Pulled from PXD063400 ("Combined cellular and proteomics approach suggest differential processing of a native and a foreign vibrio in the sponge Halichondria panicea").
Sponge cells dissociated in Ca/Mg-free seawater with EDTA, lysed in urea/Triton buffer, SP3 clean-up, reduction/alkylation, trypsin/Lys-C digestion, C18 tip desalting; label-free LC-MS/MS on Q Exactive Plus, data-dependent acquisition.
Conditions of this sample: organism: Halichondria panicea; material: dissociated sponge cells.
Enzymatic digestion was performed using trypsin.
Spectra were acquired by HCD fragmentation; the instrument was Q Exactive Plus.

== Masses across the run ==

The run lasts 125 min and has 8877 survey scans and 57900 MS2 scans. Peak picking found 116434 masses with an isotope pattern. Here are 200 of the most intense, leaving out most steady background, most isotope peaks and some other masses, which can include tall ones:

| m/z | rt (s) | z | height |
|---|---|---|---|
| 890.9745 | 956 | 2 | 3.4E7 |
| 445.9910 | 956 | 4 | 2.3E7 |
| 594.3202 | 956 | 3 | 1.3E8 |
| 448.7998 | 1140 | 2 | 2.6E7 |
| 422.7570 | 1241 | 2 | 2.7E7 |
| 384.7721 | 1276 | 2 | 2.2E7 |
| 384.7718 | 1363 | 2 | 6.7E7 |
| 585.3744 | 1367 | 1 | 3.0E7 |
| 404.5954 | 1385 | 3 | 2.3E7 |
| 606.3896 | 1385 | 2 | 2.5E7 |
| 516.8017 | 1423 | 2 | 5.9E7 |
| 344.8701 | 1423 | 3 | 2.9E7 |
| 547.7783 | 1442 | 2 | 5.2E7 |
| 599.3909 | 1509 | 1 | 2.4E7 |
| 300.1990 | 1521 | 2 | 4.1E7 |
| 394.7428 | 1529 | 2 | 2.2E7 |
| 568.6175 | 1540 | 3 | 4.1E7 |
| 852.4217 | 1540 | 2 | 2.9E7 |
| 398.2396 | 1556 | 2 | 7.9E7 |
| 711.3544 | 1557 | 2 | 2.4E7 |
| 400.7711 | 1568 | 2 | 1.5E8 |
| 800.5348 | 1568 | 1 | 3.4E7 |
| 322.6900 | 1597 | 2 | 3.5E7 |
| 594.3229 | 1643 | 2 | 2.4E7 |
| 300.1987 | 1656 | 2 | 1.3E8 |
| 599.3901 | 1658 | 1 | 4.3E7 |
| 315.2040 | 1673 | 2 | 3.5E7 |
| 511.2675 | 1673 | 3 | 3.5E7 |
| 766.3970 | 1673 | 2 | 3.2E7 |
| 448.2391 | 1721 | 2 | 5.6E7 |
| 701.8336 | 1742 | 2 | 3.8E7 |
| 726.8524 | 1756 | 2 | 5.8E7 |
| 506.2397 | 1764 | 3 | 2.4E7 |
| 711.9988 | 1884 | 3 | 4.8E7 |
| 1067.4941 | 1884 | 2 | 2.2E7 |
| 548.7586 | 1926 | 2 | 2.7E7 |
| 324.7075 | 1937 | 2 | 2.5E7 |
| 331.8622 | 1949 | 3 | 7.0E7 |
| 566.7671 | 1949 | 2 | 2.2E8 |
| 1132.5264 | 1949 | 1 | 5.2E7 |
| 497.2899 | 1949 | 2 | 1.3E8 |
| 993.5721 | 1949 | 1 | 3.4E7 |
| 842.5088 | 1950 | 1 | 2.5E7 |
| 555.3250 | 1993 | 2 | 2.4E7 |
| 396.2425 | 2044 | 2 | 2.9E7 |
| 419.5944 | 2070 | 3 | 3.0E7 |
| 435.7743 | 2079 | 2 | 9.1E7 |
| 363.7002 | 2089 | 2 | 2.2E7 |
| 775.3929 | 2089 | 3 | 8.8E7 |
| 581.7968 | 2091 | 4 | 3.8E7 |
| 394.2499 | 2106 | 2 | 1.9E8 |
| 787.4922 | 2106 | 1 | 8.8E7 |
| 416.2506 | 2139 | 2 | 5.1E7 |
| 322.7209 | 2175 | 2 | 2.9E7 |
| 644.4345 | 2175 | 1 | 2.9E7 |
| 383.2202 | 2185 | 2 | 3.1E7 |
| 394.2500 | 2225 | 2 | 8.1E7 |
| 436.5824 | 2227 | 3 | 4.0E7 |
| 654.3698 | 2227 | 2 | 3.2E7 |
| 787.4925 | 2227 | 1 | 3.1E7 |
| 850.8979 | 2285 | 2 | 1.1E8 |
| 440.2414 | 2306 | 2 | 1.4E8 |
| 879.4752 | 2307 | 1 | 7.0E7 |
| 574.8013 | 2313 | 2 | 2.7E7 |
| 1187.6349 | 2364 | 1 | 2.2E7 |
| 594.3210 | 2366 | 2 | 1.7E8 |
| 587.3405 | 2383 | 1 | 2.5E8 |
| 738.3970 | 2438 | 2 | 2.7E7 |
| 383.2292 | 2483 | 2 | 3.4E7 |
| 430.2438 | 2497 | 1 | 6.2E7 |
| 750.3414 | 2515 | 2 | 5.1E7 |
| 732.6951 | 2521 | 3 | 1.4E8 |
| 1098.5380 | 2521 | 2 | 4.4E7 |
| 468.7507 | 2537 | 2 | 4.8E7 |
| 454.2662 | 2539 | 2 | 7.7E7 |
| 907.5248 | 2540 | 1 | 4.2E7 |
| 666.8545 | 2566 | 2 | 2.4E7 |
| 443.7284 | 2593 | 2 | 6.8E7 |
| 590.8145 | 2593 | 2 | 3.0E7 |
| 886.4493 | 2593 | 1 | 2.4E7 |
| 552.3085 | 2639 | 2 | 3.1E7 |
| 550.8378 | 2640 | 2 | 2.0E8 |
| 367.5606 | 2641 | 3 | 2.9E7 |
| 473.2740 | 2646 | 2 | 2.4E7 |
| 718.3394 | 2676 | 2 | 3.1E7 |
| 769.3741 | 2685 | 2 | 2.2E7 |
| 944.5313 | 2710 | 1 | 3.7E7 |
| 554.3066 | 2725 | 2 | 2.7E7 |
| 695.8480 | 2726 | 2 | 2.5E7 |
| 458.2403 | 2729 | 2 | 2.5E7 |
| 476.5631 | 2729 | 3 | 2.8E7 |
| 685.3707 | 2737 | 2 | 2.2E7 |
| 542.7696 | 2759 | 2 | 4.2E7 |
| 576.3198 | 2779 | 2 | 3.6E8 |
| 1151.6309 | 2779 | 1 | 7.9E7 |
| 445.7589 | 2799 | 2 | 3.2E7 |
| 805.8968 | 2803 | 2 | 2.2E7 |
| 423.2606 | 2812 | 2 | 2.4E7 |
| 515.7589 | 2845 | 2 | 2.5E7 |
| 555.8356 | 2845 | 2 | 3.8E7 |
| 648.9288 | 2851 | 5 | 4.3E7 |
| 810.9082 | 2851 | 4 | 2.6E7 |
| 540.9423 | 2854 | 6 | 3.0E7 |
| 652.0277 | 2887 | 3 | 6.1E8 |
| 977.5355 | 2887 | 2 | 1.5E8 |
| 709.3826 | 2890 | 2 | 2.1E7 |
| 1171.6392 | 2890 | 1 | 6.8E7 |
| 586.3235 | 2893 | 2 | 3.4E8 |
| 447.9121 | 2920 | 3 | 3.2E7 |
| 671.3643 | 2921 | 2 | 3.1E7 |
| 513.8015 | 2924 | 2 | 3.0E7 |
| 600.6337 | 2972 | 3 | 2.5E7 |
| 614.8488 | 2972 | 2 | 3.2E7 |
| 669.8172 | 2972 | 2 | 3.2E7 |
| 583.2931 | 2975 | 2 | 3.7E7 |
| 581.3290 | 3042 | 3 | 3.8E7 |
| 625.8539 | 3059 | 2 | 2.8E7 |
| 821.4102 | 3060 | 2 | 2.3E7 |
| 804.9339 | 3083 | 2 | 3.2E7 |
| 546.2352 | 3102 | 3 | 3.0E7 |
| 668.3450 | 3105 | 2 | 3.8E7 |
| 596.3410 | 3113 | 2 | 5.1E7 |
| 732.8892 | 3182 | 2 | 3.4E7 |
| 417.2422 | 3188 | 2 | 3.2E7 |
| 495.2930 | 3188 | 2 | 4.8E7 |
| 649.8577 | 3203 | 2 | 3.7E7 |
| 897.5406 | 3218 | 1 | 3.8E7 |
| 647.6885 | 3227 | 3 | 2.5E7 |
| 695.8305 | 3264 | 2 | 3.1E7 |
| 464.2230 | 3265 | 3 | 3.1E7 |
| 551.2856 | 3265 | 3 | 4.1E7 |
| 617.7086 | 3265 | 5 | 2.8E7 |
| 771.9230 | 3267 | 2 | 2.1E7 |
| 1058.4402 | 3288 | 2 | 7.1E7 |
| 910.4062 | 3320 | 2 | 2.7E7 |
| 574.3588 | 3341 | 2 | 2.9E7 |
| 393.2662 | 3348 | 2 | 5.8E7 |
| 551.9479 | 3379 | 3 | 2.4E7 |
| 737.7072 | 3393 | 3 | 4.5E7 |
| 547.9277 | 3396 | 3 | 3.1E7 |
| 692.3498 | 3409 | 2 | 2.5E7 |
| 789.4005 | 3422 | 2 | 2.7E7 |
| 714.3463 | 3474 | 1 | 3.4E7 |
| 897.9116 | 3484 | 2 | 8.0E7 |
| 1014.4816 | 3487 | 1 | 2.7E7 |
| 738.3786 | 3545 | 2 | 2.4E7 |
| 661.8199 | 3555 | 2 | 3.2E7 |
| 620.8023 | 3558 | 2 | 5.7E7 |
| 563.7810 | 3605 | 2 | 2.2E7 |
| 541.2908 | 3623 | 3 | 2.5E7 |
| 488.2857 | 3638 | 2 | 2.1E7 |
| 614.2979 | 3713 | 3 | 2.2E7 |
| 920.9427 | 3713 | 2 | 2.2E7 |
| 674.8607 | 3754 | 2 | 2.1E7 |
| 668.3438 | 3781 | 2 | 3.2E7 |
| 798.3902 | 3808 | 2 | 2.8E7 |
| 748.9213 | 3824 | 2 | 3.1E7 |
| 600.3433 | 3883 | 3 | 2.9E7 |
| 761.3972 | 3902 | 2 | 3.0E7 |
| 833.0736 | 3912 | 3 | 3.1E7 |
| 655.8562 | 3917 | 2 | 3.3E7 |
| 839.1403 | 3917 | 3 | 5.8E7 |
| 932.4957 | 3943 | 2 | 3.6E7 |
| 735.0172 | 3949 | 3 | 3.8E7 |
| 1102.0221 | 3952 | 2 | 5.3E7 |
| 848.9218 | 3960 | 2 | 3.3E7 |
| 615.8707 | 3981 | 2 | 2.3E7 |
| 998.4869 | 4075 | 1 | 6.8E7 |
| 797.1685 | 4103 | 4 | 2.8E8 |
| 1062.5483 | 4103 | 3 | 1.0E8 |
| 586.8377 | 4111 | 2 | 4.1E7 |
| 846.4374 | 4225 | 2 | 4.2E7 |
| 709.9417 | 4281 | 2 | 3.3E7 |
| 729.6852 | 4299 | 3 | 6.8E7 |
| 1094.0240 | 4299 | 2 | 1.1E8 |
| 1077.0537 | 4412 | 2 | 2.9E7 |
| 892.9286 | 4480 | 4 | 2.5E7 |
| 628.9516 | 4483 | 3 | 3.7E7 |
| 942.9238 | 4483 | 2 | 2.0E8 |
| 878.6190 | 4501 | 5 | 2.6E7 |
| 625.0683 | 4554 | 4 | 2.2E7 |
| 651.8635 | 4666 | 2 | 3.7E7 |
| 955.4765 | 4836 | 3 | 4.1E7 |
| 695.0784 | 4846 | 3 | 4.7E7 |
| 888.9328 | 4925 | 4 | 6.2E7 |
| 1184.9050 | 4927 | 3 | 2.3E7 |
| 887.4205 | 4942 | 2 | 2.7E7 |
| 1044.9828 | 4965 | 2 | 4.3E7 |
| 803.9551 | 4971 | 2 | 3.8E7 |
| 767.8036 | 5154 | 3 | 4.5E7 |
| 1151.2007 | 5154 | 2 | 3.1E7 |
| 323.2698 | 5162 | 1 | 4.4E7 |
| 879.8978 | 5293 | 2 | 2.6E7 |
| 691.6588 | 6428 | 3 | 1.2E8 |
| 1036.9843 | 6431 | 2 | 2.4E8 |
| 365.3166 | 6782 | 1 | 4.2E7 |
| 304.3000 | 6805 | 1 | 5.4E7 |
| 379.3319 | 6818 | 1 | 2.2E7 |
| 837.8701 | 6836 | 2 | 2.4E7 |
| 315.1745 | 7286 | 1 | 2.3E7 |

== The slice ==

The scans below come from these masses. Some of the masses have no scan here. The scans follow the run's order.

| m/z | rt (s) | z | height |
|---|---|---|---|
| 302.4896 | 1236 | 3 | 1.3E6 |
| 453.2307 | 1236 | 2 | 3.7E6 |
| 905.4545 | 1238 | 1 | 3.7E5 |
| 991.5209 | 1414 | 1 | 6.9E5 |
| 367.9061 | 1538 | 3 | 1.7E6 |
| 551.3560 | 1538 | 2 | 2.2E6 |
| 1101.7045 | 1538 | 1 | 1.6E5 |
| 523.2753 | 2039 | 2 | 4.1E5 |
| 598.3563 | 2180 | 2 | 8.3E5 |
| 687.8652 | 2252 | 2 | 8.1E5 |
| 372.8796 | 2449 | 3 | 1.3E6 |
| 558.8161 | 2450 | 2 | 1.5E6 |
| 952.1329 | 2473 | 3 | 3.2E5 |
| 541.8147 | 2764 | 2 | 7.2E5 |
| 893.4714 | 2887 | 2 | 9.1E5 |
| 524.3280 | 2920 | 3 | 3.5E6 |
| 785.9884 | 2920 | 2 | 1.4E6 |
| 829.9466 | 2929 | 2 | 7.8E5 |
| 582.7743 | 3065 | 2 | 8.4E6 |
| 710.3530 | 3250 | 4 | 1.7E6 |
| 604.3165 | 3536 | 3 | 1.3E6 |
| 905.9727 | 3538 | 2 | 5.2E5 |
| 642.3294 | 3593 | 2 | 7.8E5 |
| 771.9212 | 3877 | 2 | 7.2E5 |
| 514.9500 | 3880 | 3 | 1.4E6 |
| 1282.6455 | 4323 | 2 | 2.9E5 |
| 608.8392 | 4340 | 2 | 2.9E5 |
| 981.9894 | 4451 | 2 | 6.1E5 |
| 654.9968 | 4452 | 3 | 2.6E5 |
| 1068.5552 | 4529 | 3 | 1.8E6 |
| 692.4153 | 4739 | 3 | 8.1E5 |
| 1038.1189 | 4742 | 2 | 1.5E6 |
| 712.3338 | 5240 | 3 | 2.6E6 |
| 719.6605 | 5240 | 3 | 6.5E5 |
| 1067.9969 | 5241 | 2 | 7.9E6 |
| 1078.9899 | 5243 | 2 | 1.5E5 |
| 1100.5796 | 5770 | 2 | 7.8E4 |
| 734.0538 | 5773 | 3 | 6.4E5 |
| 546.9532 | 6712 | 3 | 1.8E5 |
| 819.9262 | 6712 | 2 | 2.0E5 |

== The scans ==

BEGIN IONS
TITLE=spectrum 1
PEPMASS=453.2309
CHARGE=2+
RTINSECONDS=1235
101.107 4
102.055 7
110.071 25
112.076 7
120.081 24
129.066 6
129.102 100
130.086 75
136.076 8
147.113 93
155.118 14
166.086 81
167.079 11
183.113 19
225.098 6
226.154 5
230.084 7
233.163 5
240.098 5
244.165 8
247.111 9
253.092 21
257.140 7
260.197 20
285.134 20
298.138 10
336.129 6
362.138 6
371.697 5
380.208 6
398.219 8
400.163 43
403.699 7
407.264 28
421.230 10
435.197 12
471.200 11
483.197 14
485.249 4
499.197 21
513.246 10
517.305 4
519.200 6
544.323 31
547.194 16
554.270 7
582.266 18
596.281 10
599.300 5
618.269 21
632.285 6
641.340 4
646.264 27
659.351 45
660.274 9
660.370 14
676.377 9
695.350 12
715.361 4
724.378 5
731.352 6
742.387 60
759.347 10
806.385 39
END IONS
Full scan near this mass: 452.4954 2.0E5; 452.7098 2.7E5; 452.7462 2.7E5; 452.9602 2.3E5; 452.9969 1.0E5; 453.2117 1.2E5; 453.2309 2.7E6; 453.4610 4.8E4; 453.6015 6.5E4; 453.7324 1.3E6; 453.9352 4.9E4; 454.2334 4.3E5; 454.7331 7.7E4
Possible identities:
  VM[Oxidation]DHFIK (prob. 99%)
Peak identities: 147.113 [y1+], 260.197 [y2+], 407.264 [y3+], 544.323 [y4+], 659.351 [y5+], 806.385 [y6+], 403.699 [y6++], 247.111 [b2+], 362.138 [b3+], 499.197 [b4+], 646.264 [b5+], 759.347 [b6+], 129.102 [y1-H2O+], 130.086 [y1-NH3+], 641.340 [y5-H2O+], 742.387 [y6-CH4SO+], 371.697 [y6-CH4SO++], 183.113 [b2-CH4SO+], 298.138 [b3-CH4SO+], 435.197 [b4-CH4SO+], 582.266 [b5-CH4SO+], 695.350 [b6-CH4SO+], 471.200 [a4+], 618.269 [a5+], 731.352 [a6+], 421.230 [precursor-CH4SO++], 225.098 [int. DH-CO], 253.092 [int. DH], 257.140 [int. HF-CO], 285.134 [int. HF], 398.219 [int. HFI], 400.163 [int. DHF], 513.246 [int. DHFI], 547.194 [int. M[Oxidation]DHF], 101.107 [Imm-K], 110.071 [Imm-H], 120.081 [Imm-F]

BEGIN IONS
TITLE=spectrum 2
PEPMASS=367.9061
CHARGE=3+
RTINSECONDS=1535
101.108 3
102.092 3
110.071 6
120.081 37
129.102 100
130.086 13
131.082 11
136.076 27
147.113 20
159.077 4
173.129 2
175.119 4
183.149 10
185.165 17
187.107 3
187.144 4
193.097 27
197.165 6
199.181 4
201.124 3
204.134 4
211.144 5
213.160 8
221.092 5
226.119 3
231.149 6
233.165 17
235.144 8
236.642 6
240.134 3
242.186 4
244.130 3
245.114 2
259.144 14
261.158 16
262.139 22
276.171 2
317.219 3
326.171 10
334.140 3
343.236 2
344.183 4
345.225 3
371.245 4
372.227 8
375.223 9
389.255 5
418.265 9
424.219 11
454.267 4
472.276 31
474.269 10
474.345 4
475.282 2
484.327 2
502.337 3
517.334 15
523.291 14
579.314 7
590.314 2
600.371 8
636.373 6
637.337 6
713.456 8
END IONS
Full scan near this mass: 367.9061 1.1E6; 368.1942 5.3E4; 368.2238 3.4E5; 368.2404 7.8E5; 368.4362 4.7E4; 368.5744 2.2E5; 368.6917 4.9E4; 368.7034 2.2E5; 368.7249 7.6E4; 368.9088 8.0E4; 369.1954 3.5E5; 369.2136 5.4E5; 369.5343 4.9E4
Possible identities:
  KFIIKPIDK (prob. 99%)
Peak identities: 147.113 [y1+], 262.139 [y2+], 375.223 [y3+], 472.276 [y4+], 236.642 [y4++], 600.371 [y5+], 713.456 [y6+], 276.171 [b2+], 389.255 [b3+], 502.337 [b4+], 129.102 [y1-H2O+], 130.086 [y1-NH3+], 244.130 [y2-H2O+], 245.114 [y2-NH3+], 454.267 [y4-H2O+], 259.144 [b2-NH3+], 371.245 [b3-H2O+], 372.227 [b3-NH3+], 484.327 [b4-H2O+], 101.108 [a1+], 474.345 [a4+], 326.171 [int. PID], 120.081 [Imm-F]

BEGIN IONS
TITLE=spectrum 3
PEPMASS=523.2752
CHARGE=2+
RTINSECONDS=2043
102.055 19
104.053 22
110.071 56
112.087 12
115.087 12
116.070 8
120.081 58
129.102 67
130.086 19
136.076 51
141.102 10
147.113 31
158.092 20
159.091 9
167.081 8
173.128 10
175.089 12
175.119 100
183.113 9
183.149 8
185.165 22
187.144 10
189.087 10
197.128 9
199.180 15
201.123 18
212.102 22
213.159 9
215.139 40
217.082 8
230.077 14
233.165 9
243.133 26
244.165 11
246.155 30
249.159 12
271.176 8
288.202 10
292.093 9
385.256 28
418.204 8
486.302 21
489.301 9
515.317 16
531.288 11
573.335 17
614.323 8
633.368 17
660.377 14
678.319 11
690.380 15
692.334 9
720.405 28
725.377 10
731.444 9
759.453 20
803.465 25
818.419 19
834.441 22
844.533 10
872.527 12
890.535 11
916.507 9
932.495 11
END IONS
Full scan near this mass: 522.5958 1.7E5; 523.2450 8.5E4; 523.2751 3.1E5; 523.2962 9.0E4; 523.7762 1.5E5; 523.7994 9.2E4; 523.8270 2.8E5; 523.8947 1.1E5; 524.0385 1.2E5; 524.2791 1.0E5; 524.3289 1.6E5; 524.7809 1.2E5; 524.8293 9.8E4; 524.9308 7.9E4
Possible identities:
  NPNSFTPIR (prob. 99%)
Peak identities: 175.119 [y1+], 288.202 [y2+], 385.256 [y3+], 486.302 [y4+], 633.368 [y5+], 720.405 [y6+], 834.441 [y7+], 212.102 [b2+], 158.092 [y1-NH3+], 271.176 [y2-NH3+], 112.087 [Imm-R-NH3], 120.081 [Imm-F]

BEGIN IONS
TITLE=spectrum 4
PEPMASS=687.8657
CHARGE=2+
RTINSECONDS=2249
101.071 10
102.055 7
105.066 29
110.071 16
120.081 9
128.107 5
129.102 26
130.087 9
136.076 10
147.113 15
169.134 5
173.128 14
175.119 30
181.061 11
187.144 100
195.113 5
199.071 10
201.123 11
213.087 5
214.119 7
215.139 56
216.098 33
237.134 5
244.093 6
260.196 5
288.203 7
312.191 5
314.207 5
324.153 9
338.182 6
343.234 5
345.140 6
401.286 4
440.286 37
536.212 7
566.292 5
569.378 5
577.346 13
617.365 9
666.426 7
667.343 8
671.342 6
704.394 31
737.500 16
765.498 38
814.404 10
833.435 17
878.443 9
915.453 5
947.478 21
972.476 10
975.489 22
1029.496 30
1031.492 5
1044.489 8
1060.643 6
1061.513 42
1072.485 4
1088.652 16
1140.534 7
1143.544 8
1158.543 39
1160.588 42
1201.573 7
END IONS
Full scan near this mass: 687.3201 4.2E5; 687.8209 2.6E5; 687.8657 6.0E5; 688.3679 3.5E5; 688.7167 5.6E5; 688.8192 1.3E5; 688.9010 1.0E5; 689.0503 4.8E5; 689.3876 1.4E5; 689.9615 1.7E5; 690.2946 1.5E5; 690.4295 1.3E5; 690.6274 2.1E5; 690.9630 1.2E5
Possible identities:
  TIVNNESSEILR (prob. 99%)
Peak identities: 175.119 [y1+], 288.203 [y2+], 401.286 [y3+], 617.365 [y5+], 704.394 [y6+], 833.435 [y7+], 947.478 [y8+], 1061.513 [y9+], 1160.588 [y10+], 215.139 [b2+], 314.207 [b3+], 671.342 [b6+], 1044.489 [y9-NH3+], 187.144 [a2+], 102.055 [Imm-E]

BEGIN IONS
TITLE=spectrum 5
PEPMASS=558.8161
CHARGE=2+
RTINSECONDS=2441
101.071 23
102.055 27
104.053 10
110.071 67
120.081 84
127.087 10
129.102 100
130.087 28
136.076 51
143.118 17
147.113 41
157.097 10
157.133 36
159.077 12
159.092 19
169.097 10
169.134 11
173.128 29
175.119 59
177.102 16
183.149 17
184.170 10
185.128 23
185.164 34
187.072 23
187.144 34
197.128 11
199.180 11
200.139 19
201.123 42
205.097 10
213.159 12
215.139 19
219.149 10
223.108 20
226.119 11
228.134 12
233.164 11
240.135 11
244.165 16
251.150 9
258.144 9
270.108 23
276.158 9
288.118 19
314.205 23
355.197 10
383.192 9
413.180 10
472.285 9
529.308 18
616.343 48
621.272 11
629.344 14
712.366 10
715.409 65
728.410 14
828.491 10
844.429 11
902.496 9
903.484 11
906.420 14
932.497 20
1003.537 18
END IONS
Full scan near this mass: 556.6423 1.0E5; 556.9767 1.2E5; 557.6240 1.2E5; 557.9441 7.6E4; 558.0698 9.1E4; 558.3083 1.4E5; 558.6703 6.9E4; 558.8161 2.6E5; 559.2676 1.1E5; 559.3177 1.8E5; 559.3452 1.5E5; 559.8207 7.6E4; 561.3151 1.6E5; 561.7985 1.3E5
Possible identities:
  IAGFVTHLMK (prob. 99%)
Peak identities: 147.113 [y1+], 629.344 [y5+], 728.410 [y6+], 932.497 [y8+], 1003.537 [y9+], 185.128 [b2+], 129.102 [y1-H2O+], 130.087 [y1-NH3+], 157.133 [a2+], 104.053 [Imm-M], 110.071 [Imm-H], 120.081 [Imm-F]

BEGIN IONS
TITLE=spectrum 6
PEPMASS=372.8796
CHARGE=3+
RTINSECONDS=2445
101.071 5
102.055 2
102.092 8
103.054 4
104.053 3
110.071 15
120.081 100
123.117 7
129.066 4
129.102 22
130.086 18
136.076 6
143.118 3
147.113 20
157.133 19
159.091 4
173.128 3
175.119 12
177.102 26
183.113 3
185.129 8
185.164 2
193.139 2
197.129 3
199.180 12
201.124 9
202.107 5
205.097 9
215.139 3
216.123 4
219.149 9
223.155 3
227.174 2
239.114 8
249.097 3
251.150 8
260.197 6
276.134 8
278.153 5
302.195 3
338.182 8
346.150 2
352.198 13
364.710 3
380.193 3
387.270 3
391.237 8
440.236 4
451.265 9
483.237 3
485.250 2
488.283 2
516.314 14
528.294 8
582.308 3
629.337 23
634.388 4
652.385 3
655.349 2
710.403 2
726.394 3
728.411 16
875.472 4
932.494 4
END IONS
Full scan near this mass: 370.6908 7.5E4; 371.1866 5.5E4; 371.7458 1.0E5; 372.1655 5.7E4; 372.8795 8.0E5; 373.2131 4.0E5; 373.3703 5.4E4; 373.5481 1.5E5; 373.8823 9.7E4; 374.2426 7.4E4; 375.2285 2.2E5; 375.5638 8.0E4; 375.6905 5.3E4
The same neutral mass as scan 5, at another charge and at about the same time. Shared peaks include that scan's b2+, y1+, y5+, y6+ and y8+.
Possible identities:
  IAGFVTHLMK (prob. 99%)
Peak identities: 147.113 [y1+], 278.153 [y2+], 391.237 [y3+], 528.294 [y4+], 629.337 [y5+], 728.411 [y6+], 364.710 [y6++], 875.472 [y7+], 932.494 [y8+], 185.129 [b2+], 488.283 [b5+], 726.394 [b7+], 129.102 [y1-H2O+], 130.086 [y1-NH3+], 710.403 [y6-H2O+], 157.133 [a2+], 101.071 [int. AG-CO], 129.066 [int. AG], 173.128 [int. VT-CO], 177.102 [int. GF-CO], 183.113 [int. VT-H2O], 201.124 [int. VT], 205.097 [int. GF], 223.155 [int. HL-CO], 239.114 [int. TH], 251.150 [int. HL], 276.134 [int. AGF], 338.182 [int. VTH], 352.198 [int. THL], 451.265 [int. VTHL], 483.237 [int. THLM], 485.250 [int. FVTH], 104.053 [Imm-M], 110.071 [Imm-H], 120.081 [Imm-F]

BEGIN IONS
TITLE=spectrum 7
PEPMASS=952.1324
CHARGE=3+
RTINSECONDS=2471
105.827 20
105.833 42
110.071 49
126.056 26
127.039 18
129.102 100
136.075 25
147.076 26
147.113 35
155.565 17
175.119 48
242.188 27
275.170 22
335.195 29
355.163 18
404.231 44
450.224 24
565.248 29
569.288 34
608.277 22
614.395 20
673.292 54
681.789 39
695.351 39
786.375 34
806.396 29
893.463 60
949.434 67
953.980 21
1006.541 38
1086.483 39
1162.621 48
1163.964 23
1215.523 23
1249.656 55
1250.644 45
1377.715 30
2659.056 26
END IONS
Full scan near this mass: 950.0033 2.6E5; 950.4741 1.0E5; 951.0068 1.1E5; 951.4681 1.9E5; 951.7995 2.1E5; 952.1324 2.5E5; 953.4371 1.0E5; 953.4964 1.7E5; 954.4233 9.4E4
Possible identities:
  TREGNDLYHEM[Oxidation]IESGVISLKDDTSK picked at isotope +1 (prob. 99%)
Peak identities: 147.113 [y1+], 335.195 [y3+], 450.224 [y4+], 565.248 [y5+], 893.463 [y8+], 1006.541 [y9+], 1162.621 [y11+], 1249.656 [y12+], 673.292 [b6+], 786.375 [b7+], 949.434 [b8+], 1086.483 [b9+], 1215.523 [b10+], 608.277 [b10++], 681.789 [b11++], 129.102 [y1-H2O+], 242.188 [int. LK], 110.071 [Imm-H], 136.075 [Imm-Y]

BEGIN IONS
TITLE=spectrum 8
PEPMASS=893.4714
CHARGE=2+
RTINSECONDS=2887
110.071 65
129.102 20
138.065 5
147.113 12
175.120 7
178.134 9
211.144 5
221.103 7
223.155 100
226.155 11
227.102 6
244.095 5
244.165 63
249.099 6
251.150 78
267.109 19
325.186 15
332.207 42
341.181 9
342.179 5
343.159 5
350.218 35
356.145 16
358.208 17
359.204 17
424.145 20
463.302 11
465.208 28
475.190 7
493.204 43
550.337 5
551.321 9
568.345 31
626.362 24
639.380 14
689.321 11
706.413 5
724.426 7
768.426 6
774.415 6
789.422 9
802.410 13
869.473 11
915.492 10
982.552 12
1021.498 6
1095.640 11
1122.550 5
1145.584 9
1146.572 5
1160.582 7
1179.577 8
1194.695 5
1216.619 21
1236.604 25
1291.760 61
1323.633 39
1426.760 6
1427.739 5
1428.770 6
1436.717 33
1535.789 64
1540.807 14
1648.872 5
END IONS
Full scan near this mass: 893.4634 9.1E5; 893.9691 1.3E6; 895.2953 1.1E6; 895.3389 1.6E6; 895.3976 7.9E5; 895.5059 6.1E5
Possible identities:
  HIVLSGGTTMYPGLPSR (prob. 99%)
Peak identities: 175.120 [y1+], 359.204 [y3+], 626.362 [y6+], 789.422 [y7+], 1122.550 [y10+], 1179.577 [y11+], 1236.604 [y12+], 1323.633 [y13+], 1436.717 [y14+], 1535.789 [y15+], 1648.872 [y16+], 251.150 [b2+], 350.218 [b3+], 463.302 [b4+], 550.337 [b5+], 1160.582 [b11+], 1427.739 [b14+], 342.179 [y3-NH3+], 332.207 [b3-H2O+], 223.155 [a2+], 211.144 [int. LP], 110.071 [Imm-H]

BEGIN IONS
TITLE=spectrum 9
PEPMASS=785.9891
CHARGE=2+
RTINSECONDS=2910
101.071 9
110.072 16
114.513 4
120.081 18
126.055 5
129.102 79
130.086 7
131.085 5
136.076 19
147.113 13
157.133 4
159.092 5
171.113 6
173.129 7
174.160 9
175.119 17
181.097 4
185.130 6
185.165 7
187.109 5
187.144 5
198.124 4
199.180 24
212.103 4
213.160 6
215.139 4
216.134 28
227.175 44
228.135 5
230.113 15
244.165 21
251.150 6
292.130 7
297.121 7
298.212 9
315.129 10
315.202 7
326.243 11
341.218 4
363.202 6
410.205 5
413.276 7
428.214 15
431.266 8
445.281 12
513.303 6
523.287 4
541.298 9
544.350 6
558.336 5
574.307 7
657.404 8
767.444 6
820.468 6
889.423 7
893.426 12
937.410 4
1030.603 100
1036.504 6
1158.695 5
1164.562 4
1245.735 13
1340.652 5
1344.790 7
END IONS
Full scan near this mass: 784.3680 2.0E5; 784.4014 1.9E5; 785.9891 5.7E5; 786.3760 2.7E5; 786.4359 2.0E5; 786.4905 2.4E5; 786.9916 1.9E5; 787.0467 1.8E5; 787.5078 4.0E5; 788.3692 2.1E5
Possible identities:
  ILVSKPLYVALAQR (prob. 99%)
Peak identities: 175.119 [y1+], 558.336 [y5+], 657.404 [y6+], 820.468 [y7+], 1030.603 [y9+], 1158.695 [y10+], 1245.735 [y11+], 1344.790 [y12+], 227.175 [b2+], 326.243 [b3+], 413.276 [b4+], 199.180 [a2+], 315.202 [int. VSK], 101.071 [Imm-Q], 136.076 [Imm-Y]

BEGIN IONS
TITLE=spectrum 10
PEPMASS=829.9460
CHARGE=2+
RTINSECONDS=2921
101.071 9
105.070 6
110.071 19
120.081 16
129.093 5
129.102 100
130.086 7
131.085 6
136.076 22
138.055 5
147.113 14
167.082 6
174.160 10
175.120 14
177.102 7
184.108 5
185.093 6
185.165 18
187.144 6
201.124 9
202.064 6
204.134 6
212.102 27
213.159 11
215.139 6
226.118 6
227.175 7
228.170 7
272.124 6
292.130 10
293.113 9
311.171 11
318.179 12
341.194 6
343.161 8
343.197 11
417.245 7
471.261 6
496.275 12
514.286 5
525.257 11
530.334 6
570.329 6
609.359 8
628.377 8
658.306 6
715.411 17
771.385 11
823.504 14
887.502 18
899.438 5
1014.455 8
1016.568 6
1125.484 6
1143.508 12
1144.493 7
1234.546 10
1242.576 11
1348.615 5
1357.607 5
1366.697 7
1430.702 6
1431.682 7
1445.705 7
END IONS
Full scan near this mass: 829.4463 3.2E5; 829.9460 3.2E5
Possible identities:
  VKDTDEVPMILVGNK picked at isotope +1 (prob. 45%)
  VKDTEDVPMILVGNK picked at isotope +1 (prob. 40%)
Another sequence also explains some of the peaks.
Peak identities, assuming the first: 147.113 [y1+], 318.179 [y3+], 417.245 [y4+], 530.334 [y5+], 1430.702 [y13+], 228.170 [b2+], 343.197 [b3+], 129.102 [y1-H2O+], 130.086 [y1-NH3+]

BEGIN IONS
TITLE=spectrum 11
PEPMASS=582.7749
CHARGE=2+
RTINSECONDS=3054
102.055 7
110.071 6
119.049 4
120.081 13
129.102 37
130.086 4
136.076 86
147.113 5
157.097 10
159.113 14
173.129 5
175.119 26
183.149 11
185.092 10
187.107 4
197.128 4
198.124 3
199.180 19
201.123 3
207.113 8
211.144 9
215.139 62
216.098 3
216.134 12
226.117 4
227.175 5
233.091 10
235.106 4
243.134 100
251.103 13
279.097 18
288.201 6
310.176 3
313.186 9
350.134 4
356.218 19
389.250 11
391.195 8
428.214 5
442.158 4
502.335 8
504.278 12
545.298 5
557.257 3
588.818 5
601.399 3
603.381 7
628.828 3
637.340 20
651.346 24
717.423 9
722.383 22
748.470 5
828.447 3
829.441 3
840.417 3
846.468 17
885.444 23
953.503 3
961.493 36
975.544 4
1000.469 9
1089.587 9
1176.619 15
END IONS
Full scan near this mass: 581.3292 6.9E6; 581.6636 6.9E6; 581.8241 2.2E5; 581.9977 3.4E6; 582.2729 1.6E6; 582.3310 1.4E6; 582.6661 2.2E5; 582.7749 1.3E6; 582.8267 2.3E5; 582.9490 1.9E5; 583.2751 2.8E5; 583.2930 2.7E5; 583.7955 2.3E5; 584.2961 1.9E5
Possible identities:
  YDYFAQQTK picked at isotope +1 (prob. 75%)
Peak identities: 147.113 [y1+], 504.278 [y4+], 722.383 [y6+], 885.444 [y7+], 1000.469 [y8+], 279.097 [b2+], 442.158 [b3+], 129.102 [y1-H2O+], 130.086 [y1-NH3+], 251.103 [a2+], 120.081 [Imm-F], 136.076 [Imm-Y]

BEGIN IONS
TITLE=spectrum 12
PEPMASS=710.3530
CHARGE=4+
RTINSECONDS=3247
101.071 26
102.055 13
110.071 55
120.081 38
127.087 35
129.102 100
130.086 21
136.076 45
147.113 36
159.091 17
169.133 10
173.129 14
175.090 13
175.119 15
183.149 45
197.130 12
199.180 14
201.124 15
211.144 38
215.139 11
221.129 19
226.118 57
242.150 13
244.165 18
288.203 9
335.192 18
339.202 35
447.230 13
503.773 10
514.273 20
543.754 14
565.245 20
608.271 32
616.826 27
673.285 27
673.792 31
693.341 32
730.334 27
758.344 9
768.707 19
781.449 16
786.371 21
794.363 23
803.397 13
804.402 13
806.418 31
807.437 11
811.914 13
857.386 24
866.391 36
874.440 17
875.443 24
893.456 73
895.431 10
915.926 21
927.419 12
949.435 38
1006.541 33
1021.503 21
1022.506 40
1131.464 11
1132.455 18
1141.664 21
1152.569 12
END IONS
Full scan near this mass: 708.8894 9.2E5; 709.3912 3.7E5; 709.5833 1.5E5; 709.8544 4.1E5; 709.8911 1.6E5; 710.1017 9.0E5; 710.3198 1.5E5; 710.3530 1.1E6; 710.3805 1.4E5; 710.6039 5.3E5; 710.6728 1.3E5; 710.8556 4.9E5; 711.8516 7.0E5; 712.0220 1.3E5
Possible identities:
  TREGNDLYHEMIESGVISLKDDTSK picked at isotope +1 (prob. 99%)
Peak identities: 147.113 [y1+], 335.192 [y3+], 565.245 [y5+], 693.341 [y6+], 806.418 [y7+], 893.456 [y8+], 447.230 [y8++], 1006.541 [y9+], 503.773 [y9++], 811.914 [y15++], 673.285 [b6+], 786.371 [b7+], 949.435 [b8+], 543.754 [b9++], 608.271 [b10++], 673.792 [b11++], 730.334 [b12++], 129.102 [y1-H2O+], 130.086 [y1-NH3+], 159.091 [y3-H2O++], 875.443 [y8-H2O+], 616.826 [y12-NH3++], 803.397 [y15-NH3++], 173.129 [int. IS-CO], 201.124 [int. IS], 102.055 [Imm-E], 110.071 [Imm-H], 136.076 [Imm-Y]

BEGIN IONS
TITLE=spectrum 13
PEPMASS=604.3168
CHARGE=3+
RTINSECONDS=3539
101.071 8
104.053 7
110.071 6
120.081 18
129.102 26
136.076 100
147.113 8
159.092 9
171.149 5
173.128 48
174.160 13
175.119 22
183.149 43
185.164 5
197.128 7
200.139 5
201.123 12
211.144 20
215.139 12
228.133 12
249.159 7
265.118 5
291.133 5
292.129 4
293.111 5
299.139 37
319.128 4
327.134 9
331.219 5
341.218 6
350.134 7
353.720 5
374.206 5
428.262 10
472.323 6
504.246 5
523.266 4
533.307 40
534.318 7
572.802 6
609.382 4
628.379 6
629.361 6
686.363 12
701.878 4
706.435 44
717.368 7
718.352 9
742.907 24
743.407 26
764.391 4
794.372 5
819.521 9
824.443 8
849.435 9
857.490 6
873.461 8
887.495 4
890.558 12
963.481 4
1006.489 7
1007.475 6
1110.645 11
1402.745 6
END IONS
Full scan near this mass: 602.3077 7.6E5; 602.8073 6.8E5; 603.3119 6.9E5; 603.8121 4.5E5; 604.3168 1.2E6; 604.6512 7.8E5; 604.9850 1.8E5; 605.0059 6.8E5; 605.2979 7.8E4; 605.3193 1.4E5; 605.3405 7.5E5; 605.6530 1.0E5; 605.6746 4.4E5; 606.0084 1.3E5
Possible identities:
  YYLNLVLVDEEERR (prob. 99%)
Peak identities: 175.119 [y1+], 331.219 [y2+], 718.352 [y5+], 523.266 [y8++], 572.802 [y9++], 686.363 [y11++], 742.907 [y12++], 824.443 [y13++], 327.134 [b2+], 299.139 [a2+], 341.218 [int. LNL], 136.076 [Imm-Y], 743.407 [y12++ M+1]

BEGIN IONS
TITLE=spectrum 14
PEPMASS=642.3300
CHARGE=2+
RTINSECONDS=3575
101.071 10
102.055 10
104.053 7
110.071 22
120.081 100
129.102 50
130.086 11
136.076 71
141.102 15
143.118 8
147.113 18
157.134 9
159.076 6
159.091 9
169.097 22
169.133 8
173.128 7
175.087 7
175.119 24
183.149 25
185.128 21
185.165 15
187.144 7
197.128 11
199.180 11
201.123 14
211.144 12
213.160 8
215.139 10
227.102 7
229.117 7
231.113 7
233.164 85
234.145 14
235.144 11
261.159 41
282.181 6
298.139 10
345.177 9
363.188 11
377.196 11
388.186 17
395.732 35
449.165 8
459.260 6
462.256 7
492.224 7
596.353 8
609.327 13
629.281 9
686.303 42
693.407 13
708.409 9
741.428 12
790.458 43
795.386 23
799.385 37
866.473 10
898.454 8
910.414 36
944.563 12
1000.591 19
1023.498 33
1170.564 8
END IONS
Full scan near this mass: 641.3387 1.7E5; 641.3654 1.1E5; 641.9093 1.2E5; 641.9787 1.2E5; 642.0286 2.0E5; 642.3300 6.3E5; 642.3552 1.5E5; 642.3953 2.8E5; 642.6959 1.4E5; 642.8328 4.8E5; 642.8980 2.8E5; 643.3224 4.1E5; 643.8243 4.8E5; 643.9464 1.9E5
Possible identities:
  LFIDGQ[Deamidated]FVESK (prob. 98%)
Peak identities: 147.113 [y1+], 234.145 [y2+], 363.188 [y3+], 462.256 [y4+], 609.327 [y5+], 795.386 [y7+], 910.414 [y8+], 1023.498 [y9+], 1170.564 [y10+], 261.159 [b2+], 129.102 [y1-H2O+], 130.086 [y1-NH3+], 345.177 [y3-H2O+], 233.164 [a2+], 449.165 [int. DGQ[Deamidated]F], 102.055 [Imm-E], 120.081 [Imm-F]

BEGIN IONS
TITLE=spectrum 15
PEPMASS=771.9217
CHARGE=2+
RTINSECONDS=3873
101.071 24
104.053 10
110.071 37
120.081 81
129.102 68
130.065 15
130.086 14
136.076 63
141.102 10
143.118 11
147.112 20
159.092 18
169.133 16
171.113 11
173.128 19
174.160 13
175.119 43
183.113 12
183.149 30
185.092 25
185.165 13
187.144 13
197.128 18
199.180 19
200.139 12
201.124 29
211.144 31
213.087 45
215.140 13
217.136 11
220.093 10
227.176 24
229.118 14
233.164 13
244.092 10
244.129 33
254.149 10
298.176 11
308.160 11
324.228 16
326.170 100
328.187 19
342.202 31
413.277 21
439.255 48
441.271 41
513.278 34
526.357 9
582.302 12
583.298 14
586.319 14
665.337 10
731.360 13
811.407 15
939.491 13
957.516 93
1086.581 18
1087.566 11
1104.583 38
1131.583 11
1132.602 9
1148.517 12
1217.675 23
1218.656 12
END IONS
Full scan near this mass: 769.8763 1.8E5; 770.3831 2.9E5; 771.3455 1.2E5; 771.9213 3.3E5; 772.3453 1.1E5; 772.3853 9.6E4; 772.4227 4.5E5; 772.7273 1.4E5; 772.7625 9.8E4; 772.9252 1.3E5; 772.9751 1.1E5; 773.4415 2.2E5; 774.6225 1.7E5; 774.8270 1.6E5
Possible identities:
  DPILFPSFIHTQK (prob. 99%)
Peak identities: 147.112 [y1+], 513.278 [y4+], 957.516 [y8+], 1104.583 [y9+], 1217.675 [y10+], 213.087 [b2+], 326.170 [b3+], 439.255 [b4+], 586.319 [b5+], 129.102 [y1-H2O+], 130.086 [y1-NH3+], 1086.581 [y9-H2O+], 1087.566 [y9-NH3+], 308.160 [b3-H2O+], 185.092 [a2+], 298.176 [a3+], 183.149 [int. PI-CO], 199.180 [int. IL-CO], 211.144 [int. PI], 227.176 [int. IL], 324.228 [int. PIL], 582.302 [int. PSFIH], 101.071 [Imm-Q], 110.071 [Imm-H], 120.081 [Imm-F]

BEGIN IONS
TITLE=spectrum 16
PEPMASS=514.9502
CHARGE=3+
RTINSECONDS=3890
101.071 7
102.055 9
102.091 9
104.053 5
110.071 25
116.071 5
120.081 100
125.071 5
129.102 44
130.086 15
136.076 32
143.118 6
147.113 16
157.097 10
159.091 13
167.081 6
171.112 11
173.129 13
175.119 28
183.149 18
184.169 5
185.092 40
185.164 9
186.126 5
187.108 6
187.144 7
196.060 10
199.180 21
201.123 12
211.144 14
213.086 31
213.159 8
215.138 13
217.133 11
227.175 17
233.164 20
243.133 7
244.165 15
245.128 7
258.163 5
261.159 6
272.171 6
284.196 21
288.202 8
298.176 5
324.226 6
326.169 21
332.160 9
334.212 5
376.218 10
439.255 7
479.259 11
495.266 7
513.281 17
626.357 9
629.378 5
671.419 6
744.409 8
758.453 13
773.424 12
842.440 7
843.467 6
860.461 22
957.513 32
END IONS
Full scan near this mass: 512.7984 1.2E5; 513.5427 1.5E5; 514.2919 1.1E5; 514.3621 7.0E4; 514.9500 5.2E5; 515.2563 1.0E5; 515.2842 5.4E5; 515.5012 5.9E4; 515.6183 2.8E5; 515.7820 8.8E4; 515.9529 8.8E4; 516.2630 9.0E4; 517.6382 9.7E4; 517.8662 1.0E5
The same neutral mass as scan 15, in a different charge state and at about the same time. Shared peaks include that scan's b2+, b3+, b4+, y1+, y4+ and y8+.
Possible identities:
  DPILFPSFIHTQK (prob. 99%)
Peak identities: 147.113 [y1+], 376.218 [y3+], 513.281 [y4+], 626.357 [y5+], 773.424 [y6+], 860.461 [y7+], 957.513 [y8+], 479.259 [y8++], 213.086 [b2+], 326.169 [b3+], 439.255 [b4+], 129.102 [y1-H2O+], 130.086 [y1-NH3+], 495.266 [y4-H2O+], 842.440 [y7-H2O+], 185.092 [a2+], 298.176 [a3+], 183.149 [int. PI-CO], 199.180 [int. IL-CO], 211.144 [int. PI], 217.133 [int. FP-CO], 227.175 [int. IL], 233.164 [int. LF-CO], 245.128 [int. FP], 261.159 [int. LF], 324.226 [int. PIL], 332.160 [int. FPS], 101.071 [Imm-Q], 110.071 [Imm-H], 120.081 [Imm-F]

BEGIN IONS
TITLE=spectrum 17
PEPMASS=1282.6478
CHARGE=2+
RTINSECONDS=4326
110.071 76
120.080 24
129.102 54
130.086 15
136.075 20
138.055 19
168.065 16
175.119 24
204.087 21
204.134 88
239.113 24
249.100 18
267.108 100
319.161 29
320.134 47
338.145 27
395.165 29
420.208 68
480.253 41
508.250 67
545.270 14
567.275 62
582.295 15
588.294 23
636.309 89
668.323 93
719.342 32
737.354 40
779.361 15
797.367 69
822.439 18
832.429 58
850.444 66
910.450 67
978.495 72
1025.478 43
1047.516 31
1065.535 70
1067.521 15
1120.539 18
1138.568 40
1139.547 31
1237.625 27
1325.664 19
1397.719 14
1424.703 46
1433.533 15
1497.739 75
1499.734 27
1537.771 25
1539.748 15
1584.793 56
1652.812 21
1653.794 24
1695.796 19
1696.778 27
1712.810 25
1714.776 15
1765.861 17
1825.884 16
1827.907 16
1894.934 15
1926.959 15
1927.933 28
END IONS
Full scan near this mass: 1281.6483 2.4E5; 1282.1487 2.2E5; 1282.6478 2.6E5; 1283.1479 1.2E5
Possible identities:
  GMDKLIHDDKGSVTISNDGATIM[Oxidation]K picked at isotope +2 (prob. 40%)
  PGGGGPFEAARWGAIGGGQVEGHSRR picked at isotope +1 (prob. 10%)
Another sequence also explains some of the peaks.
Peak identities, assuming the first: 1065.535 [y10+], 1537.771 [y15+], 1652.812 [y16+], 545.270 [b5+], 910.450 [b8+], 1025.478 [b9+], 1497.739 [b14+], 1926.959 [b18+], 129.102 [y1-H2O+], 130.086 [y1-NH3+], 1047.516 [y10-H2O+], 668.323 [y13-NH3++], 110.071 [Imm-H]

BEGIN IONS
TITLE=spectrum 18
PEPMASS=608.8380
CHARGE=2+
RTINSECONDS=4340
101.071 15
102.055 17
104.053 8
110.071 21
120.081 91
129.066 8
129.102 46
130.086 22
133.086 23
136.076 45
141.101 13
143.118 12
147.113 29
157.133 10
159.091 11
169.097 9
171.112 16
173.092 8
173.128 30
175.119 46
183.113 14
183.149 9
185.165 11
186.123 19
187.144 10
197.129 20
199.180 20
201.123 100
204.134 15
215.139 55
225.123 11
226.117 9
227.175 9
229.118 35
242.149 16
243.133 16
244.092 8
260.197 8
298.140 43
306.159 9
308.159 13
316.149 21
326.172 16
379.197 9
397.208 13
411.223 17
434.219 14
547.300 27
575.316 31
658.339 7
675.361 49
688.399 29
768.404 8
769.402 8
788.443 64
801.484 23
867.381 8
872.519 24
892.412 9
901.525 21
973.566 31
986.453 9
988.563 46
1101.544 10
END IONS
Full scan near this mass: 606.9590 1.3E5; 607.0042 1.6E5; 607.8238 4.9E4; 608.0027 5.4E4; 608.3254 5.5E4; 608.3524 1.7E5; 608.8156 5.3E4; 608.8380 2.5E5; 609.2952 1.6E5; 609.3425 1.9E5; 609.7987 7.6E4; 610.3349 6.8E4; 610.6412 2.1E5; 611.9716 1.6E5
Possible identities:
  DLSLLQIQMR (prob. 99%)
Peak identities: 175.119 [y1+], 306.159 [y2+], 434.219 [y3+], 547.300 [y4+], 675.361 [y5+], 788.443 [y6+], 901.525 [y7+], 988.563 [y8+], 229.118 [b2+], 316.149 [b3+], 658.339 [y5-NH3+], 298.140 [b3-H2O+], 411.223 [b4-H2O+], 201.123 [a2+], 101.071 [Imm-Q], 104.053 [Imm-M]

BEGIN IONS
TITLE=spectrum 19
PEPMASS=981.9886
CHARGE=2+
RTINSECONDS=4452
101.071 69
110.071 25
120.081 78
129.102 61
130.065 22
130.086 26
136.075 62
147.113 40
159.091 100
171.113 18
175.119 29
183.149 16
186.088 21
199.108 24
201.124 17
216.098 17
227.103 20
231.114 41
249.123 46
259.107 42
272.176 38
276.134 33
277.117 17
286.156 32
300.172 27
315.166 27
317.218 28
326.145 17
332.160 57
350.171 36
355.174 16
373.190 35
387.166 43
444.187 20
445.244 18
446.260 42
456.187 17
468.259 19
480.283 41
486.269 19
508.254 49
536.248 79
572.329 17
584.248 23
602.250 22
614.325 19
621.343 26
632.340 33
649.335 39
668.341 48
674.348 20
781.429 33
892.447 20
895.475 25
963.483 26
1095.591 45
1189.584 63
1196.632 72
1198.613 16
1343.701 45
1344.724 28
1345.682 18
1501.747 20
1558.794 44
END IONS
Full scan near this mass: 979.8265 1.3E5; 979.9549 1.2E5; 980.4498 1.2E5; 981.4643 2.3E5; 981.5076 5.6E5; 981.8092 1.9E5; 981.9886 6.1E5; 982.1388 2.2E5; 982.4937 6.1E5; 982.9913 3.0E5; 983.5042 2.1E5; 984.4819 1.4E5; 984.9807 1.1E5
Possible identities:
  EFQGGTFTISNLGM[Oxidation]FGIK (prob. 99%)
Peak identities: 147.113 [y1+], 317.218 [y3+], 668.341 [y6+], 781.429 [y7+], 895.475 [y8+], 1095.591 [y10+], 1196.632 [y11+], 1343.701 [y12+], 1558.794 [y15+], 277.117 [b2+], 129.102 [y1-H2O+], 130.086 [y1-NH3+], 259.107 [b2-H2O+], 387.166 [b3-H2O+], 444.187 [b4-H2O+], 602.250 [b6-H2O+], 249.123 [a2+], 216.098 [int. GGT], 315.166 [int. ISN], 332.160 [int. TFT-H2O], 350.171 [int. TFT], 101.071 [Imm-Q], 120.081 [Imm-F]

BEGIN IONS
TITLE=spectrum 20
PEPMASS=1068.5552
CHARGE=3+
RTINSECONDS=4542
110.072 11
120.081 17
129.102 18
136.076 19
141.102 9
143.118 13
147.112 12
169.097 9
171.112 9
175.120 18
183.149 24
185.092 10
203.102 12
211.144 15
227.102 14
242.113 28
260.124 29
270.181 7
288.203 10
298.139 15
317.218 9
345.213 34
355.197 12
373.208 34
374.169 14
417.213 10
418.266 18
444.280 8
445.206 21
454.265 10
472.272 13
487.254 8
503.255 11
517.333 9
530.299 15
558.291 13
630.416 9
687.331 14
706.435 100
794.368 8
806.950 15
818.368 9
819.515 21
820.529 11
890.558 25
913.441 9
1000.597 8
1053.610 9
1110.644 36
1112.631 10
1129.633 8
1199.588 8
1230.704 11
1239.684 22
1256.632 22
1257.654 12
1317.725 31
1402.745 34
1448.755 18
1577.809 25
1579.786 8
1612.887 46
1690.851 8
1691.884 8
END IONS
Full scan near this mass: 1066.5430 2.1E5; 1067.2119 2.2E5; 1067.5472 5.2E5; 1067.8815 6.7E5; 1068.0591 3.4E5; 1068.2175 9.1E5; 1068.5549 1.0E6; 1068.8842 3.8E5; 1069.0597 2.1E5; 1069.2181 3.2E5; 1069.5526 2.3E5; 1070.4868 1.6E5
Possible identities:
  SKNFAAIHAEAPEFVEM[Oxidation]SVEQEILVTGIK (prob. 90%)
Peak identities: 147.112 [y1+], 317.218 [y3+], 418.266 [y4+], 517.333 [y5+], 630.416 [y6+], 1000.597 [y9+], 129.102 [y1-H2O+], 110.072 [Imm-H], 120.081 [Imm-F]

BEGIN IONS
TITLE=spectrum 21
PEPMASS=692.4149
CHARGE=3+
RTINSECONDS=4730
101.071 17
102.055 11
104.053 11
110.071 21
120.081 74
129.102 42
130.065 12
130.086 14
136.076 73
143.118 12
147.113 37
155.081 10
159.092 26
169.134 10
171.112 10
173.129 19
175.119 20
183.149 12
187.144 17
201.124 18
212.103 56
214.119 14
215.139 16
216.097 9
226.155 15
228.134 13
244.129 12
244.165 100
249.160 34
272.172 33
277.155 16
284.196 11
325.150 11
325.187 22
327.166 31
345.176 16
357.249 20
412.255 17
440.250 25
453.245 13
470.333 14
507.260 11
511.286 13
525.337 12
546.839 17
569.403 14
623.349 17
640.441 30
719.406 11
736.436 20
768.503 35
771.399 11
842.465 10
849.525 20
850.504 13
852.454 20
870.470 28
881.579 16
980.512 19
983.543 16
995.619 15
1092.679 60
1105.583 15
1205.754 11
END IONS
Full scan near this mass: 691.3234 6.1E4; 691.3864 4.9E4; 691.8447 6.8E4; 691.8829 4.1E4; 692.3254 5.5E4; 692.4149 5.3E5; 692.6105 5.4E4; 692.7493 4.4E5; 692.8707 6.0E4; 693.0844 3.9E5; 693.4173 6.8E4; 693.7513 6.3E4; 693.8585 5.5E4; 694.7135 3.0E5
Possible identities:
  SGVTIAQGGVLPNIQAVLLPK (prob. 99%)
Peak identities: 147.113 [y1+], 244.165 [y2+], 357.249 [y3+], 470.333 [y4+], 569.403 [y5+], 640.441 [y6+], 768.503 [y7+], 881.579 [y8+], 995.619 [y9+], 1092.679 [y10+], 546.839 [y10++], 1205.754 [y11+], 244.129 [b3+], 345.176 [b4+], 771.399 [b9+], 870.470 [b10+], 983.543 [b11+], 129.102 [y1-H2O+], 130.086 [y1-NH3+], 226.155 [y2-H2O+], 327.166 [b4-H2O+], 440.250 [b5-H2O+], 511.286 [b6-H2O+], 852.454 [b10-H2O+], 214.119 [int. GGV], 284.196 [int. AVL], 325.187 [int. LPN], 412.255 [int. IQAV], 453.245 [int. PNIQ], 623.349 [int. PNIQAV], 101.071 [Imm-Q]

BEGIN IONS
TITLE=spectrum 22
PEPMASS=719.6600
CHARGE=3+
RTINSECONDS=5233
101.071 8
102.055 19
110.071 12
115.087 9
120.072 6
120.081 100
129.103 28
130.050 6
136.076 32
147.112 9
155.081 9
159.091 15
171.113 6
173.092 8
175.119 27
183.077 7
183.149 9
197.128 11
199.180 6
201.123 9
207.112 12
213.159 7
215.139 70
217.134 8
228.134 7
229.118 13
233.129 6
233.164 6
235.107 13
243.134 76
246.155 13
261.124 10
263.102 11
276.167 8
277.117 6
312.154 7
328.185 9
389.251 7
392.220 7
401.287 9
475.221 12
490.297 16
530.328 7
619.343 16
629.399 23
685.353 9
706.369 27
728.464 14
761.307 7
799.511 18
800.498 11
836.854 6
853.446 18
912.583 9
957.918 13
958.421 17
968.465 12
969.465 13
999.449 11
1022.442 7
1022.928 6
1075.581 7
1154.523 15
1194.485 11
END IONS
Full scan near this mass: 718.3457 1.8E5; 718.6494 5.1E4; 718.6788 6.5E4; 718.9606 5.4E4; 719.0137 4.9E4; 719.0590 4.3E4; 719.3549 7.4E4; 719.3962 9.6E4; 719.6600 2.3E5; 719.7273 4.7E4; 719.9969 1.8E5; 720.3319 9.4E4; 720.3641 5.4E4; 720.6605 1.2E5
Possible identities:
  IEIESFFEGDDFSETLTR plus a sodium ion in place of a proton (+21.982 Da), site not determined (prob. 90%)
Peak identities: 175.119 [y1+], 276.167 [y2+], 389.251 [y3+], 490.297 [y4+], 619.343 [y5+], 706.369 [y6+], 853.446 [y7+], 968.465 [y8+], 836.854 [y14++], 957.918 [y16++], 1022.442 [y17++], 243.134 [b2+], 999.449 [b8-H2O+], 215.139 [a2+], 207.112 [int. SF-CO], 235.107 [int. SF], 263.102 [int. DF], 102.055 [Imm-E], 120.081 [Imm-F], 958.421 [y16++ M+1], 969.465 [y8+ M+1]

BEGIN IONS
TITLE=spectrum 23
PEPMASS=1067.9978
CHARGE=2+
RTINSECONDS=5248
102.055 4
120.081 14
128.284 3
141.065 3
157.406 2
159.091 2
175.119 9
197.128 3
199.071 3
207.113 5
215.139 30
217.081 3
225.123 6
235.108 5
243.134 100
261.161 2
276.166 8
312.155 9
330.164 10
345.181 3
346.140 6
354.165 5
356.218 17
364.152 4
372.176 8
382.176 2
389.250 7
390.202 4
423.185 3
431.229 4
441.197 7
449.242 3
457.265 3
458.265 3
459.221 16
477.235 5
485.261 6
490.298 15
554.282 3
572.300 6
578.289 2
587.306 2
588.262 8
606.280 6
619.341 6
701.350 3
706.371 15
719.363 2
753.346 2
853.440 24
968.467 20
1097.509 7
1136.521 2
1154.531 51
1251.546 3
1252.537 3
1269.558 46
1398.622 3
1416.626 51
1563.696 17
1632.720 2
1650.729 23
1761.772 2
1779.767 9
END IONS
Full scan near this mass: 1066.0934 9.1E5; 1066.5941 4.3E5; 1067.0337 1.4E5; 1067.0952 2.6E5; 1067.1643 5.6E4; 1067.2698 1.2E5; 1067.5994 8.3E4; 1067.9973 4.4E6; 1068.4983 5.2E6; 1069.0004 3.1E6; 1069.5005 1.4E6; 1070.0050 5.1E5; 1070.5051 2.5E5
Relative to scan 22, this peptide measures about 21.98 Da lighter. Recurring here: that scan's y1+, y2+, y3+, y4+, y5+, y6+, y7+ and y8+.
Possible identities:
  IEIESFFEGDDFSETLTR (prob. 99%)
Peak identities: 175.119 [y1+], 276.166 [y2+], 389.250 [y3+], 490.298 [y4+], 619.341 [y5+], 706.371 [y6+], 853.440 [y7+], 968.467 [y8+], 1269.558 [y11+], 1416.626 [y12+], 1563.696 [y13+], 1650.729 [y14+], 1779.767 [y15+], 243.134 [b2+], 356.218 [b3+], 485.261 [b4+], 719.363 [b6+], 1251.546 [y11-H2O+], 1252.537 [y11-NH3+], 1398.622 [y12-H2O+], 1632.720 [y14-H2O+], 1761.772 [y15-H2O+], 225.123 [b2-H2O+], 554.282 [b5-H2O+], 701.350 [b6-H2O+], 215.139 [a2+], 457.265 [a4+], 199.071 [int. ES-H2O], 207.113 [int. SF-CO], 217.081 [int. ES], 235.108 [int. SF], 312.155 [int. IES-H2O], 330.164 [int. IES], 346.140 [int. ESF-H2O], 354.165 [int. EIE-H2O], 364.152 [int. ESF], 372.176 [int. EIE], 382.176 [int. SFF], 477.235 [int. IESF], 102.055 [Imm-E], 120.081 [Imm-F]

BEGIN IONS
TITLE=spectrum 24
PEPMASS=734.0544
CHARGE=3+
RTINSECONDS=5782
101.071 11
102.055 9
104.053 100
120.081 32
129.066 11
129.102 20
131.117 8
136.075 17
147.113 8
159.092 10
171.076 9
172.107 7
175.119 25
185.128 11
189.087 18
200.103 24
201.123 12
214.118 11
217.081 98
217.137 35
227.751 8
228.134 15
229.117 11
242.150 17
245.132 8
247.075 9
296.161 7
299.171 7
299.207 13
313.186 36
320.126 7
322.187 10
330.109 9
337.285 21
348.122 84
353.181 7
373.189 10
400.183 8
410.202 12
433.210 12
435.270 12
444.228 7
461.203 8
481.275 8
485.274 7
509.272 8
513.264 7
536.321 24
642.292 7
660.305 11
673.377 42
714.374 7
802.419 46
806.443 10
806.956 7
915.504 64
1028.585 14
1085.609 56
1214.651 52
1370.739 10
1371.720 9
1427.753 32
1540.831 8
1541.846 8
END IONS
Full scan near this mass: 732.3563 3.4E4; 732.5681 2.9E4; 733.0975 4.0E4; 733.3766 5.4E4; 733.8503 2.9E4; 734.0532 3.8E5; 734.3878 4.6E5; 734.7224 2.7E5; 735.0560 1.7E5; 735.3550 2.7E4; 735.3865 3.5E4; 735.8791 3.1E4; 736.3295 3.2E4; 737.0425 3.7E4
Possible identities:
  TDMIQALGGVEGILEHTLFR (prob. 99%)
Peak identities: 175.119 [y1+], 322.187 [y2+], 435.270 [y3+], 536.321 [y4+], 673.377 [y5+], 802.419 [y6+], 915.504 [y7+], 1028.585 [y8+], 1085.609 [y9+], 1214.651 [y10+], 1370.739 [y12+], 1427.753 [y13+], 1540.831 [y14+], 806.443 [y15++], 217.081 [b2+], 348.122 [b3+], 461.203 [b4+], 660.305 [b6+], 330.109 [b3-H2O+], 642.292 [b6-H2O+], 189.087 [a2+], 320.126 [a3+], 433.210 [a4+], 172.107 [int. QA-CO], 185.128 [int. AL], 200.103 [int. QA], 201.123 [int. VE-CO], 214.118 [int. GGV], 217.137 [int. MI-CO], 228.134 [int. LGG], 229.117 [int. VE], 242.150 [int. IQ], 245.132 [int. MI], 247.075 [int. DM], 299.171 [int. ALGG], 313.186 [int. IQA], 373.189 [int. MIQ], 444.228 [int. MIQA], 101.071 [Imm-Q], 102.055 [Imm-E], 104.053 [Imm-M], 120.081 [Imm-F], 1541.846 [y14+ M+1]

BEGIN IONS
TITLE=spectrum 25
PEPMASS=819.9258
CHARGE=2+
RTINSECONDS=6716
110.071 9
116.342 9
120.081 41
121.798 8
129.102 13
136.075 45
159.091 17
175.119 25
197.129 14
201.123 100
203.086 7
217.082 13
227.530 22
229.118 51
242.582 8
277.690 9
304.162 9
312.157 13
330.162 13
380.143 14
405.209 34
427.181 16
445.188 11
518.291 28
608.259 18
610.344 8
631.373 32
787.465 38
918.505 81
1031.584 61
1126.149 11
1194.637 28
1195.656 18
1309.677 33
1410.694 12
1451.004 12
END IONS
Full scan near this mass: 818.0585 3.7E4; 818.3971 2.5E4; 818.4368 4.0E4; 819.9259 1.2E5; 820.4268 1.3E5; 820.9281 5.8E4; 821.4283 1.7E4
Possible identities:
  DLTDYLMRILTER (prob. 90%)
Peak identities: 175.119 [y1+], 304.162 [y2+], 405.209 [y3+], 518.291 [y4+], 631.373 [y5+], 787.465 [y6+], 918.505 [y7+], 1031.584 [y8+], 1194.637 [y9+], 1309.677 [y10+], 229.118 [b2+], 330.162 [b3+], 445.188 [b4+], 608.259 [b5+], 312.157 [b3-H2O+], 427.181 [b4-H2O+], 201.123 [a2+], 217.082 [int. TD], 380.143 [int. TDY], 136.075 [Imm-Y]

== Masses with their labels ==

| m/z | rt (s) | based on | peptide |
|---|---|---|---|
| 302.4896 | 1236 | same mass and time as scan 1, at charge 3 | VM[Oxidation]DHFIK |
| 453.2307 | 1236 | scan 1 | VM[Oxidation]DHFIK |
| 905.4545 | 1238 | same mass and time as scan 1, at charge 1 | VM[Oxidation]DHFIK |
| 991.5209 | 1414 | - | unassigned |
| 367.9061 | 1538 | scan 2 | KFIIKPIDK |
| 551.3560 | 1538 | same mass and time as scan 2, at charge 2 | KFIIKPIDK |
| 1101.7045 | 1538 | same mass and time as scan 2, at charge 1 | KFIIKPIDK |
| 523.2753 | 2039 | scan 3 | NPNSFTPIR |
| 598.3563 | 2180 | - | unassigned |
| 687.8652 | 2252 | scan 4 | TIVNNESSEILR |
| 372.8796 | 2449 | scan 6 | IAGFVTHLMK |
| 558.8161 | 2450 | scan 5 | IAGFVTHLMK |
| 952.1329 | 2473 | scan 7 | TREGNDLYHEM[Oxidation]IESGVISLKDDTSK picked at isotope +1 |
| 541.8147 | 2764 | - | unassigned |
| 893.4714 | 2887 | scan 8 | HIVLSGGTTMYPGLPSR |
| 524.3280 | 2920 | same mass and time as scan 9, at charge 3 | ILVSKPLYVALAQR |
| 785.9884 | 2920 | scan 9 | ILVSKPLYVALAQR |
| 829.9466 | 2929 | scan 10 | VKDTDEVPMILVGNK picked at isotope +1 (only a guess) |
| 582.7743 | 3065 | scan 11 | YDYFAQQTK picked at isotope +1 (uncertain) |
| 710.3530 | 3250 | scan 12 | TREGNDLYHEMIESGVISLKDDTSK picked at isotope +1 |
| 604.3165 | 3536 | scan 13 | YYLNLVLVDEEERR |
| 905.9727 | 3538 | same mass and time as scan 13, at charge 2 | YYLNLVLVDEEERR |
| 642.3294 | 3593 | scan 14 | LFIDGQ[Deamidated]FVESK |
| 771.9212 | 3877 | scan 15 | DPILFPSFIHTQK |
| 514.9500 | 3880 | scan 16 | DPILFPSFIHTQK |
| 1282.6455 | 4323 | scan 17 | GMDKLIHDDKGSVTISNDGATIM[Oxidation]K picked at isotope +2 (only a guess) |
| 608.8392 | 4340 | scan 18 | DLSLLQIQMR |
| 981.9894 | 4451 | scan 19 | EFQGGTFTISNLGM[Oxidation]FGIK |
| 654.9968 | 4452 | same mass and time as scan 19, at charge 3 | EFQGGTFTISNLGM[Oxidation]FGIK |
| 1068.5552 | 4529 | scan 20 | SKNFAAIHAEAPEFVEM[Oxidation]SVEQEILVTGIK |
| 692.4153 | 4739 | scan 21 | SGVTIAQGGVLPNIQAVLLPK |
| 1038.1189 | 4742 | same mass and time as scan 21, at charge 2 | SGVTIAQGGVLPNIQAVLLPK |
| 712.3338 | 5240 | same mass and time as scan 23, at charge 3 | IEIESFFEGDDFSETLTR |
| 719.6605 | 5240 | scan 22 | IEIESFFEGDDFSETLTR, carrying a sodium ion in place of a proton (+21.982 Da) at an undetermined site |
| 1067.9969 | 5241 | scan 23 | IEIESFFEGDDFSETLTR |
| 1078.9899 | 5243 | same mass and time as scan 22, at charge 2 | IEIESFFEGDDFSETLTR, carrying a sodium ion in place of a proton (+21.982 Da) at an undetermined site |
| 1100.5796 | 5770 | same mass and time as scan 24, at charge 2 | TDMIQALGGVEGILEHTLFR |
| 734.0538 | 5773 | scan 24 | TDMIQALGGVEGILEHTLFR |
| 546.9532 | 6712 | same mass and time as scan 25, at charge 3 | DLTDYLMRILTER |
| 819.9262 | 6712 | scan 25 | DLTDYLMRILTER |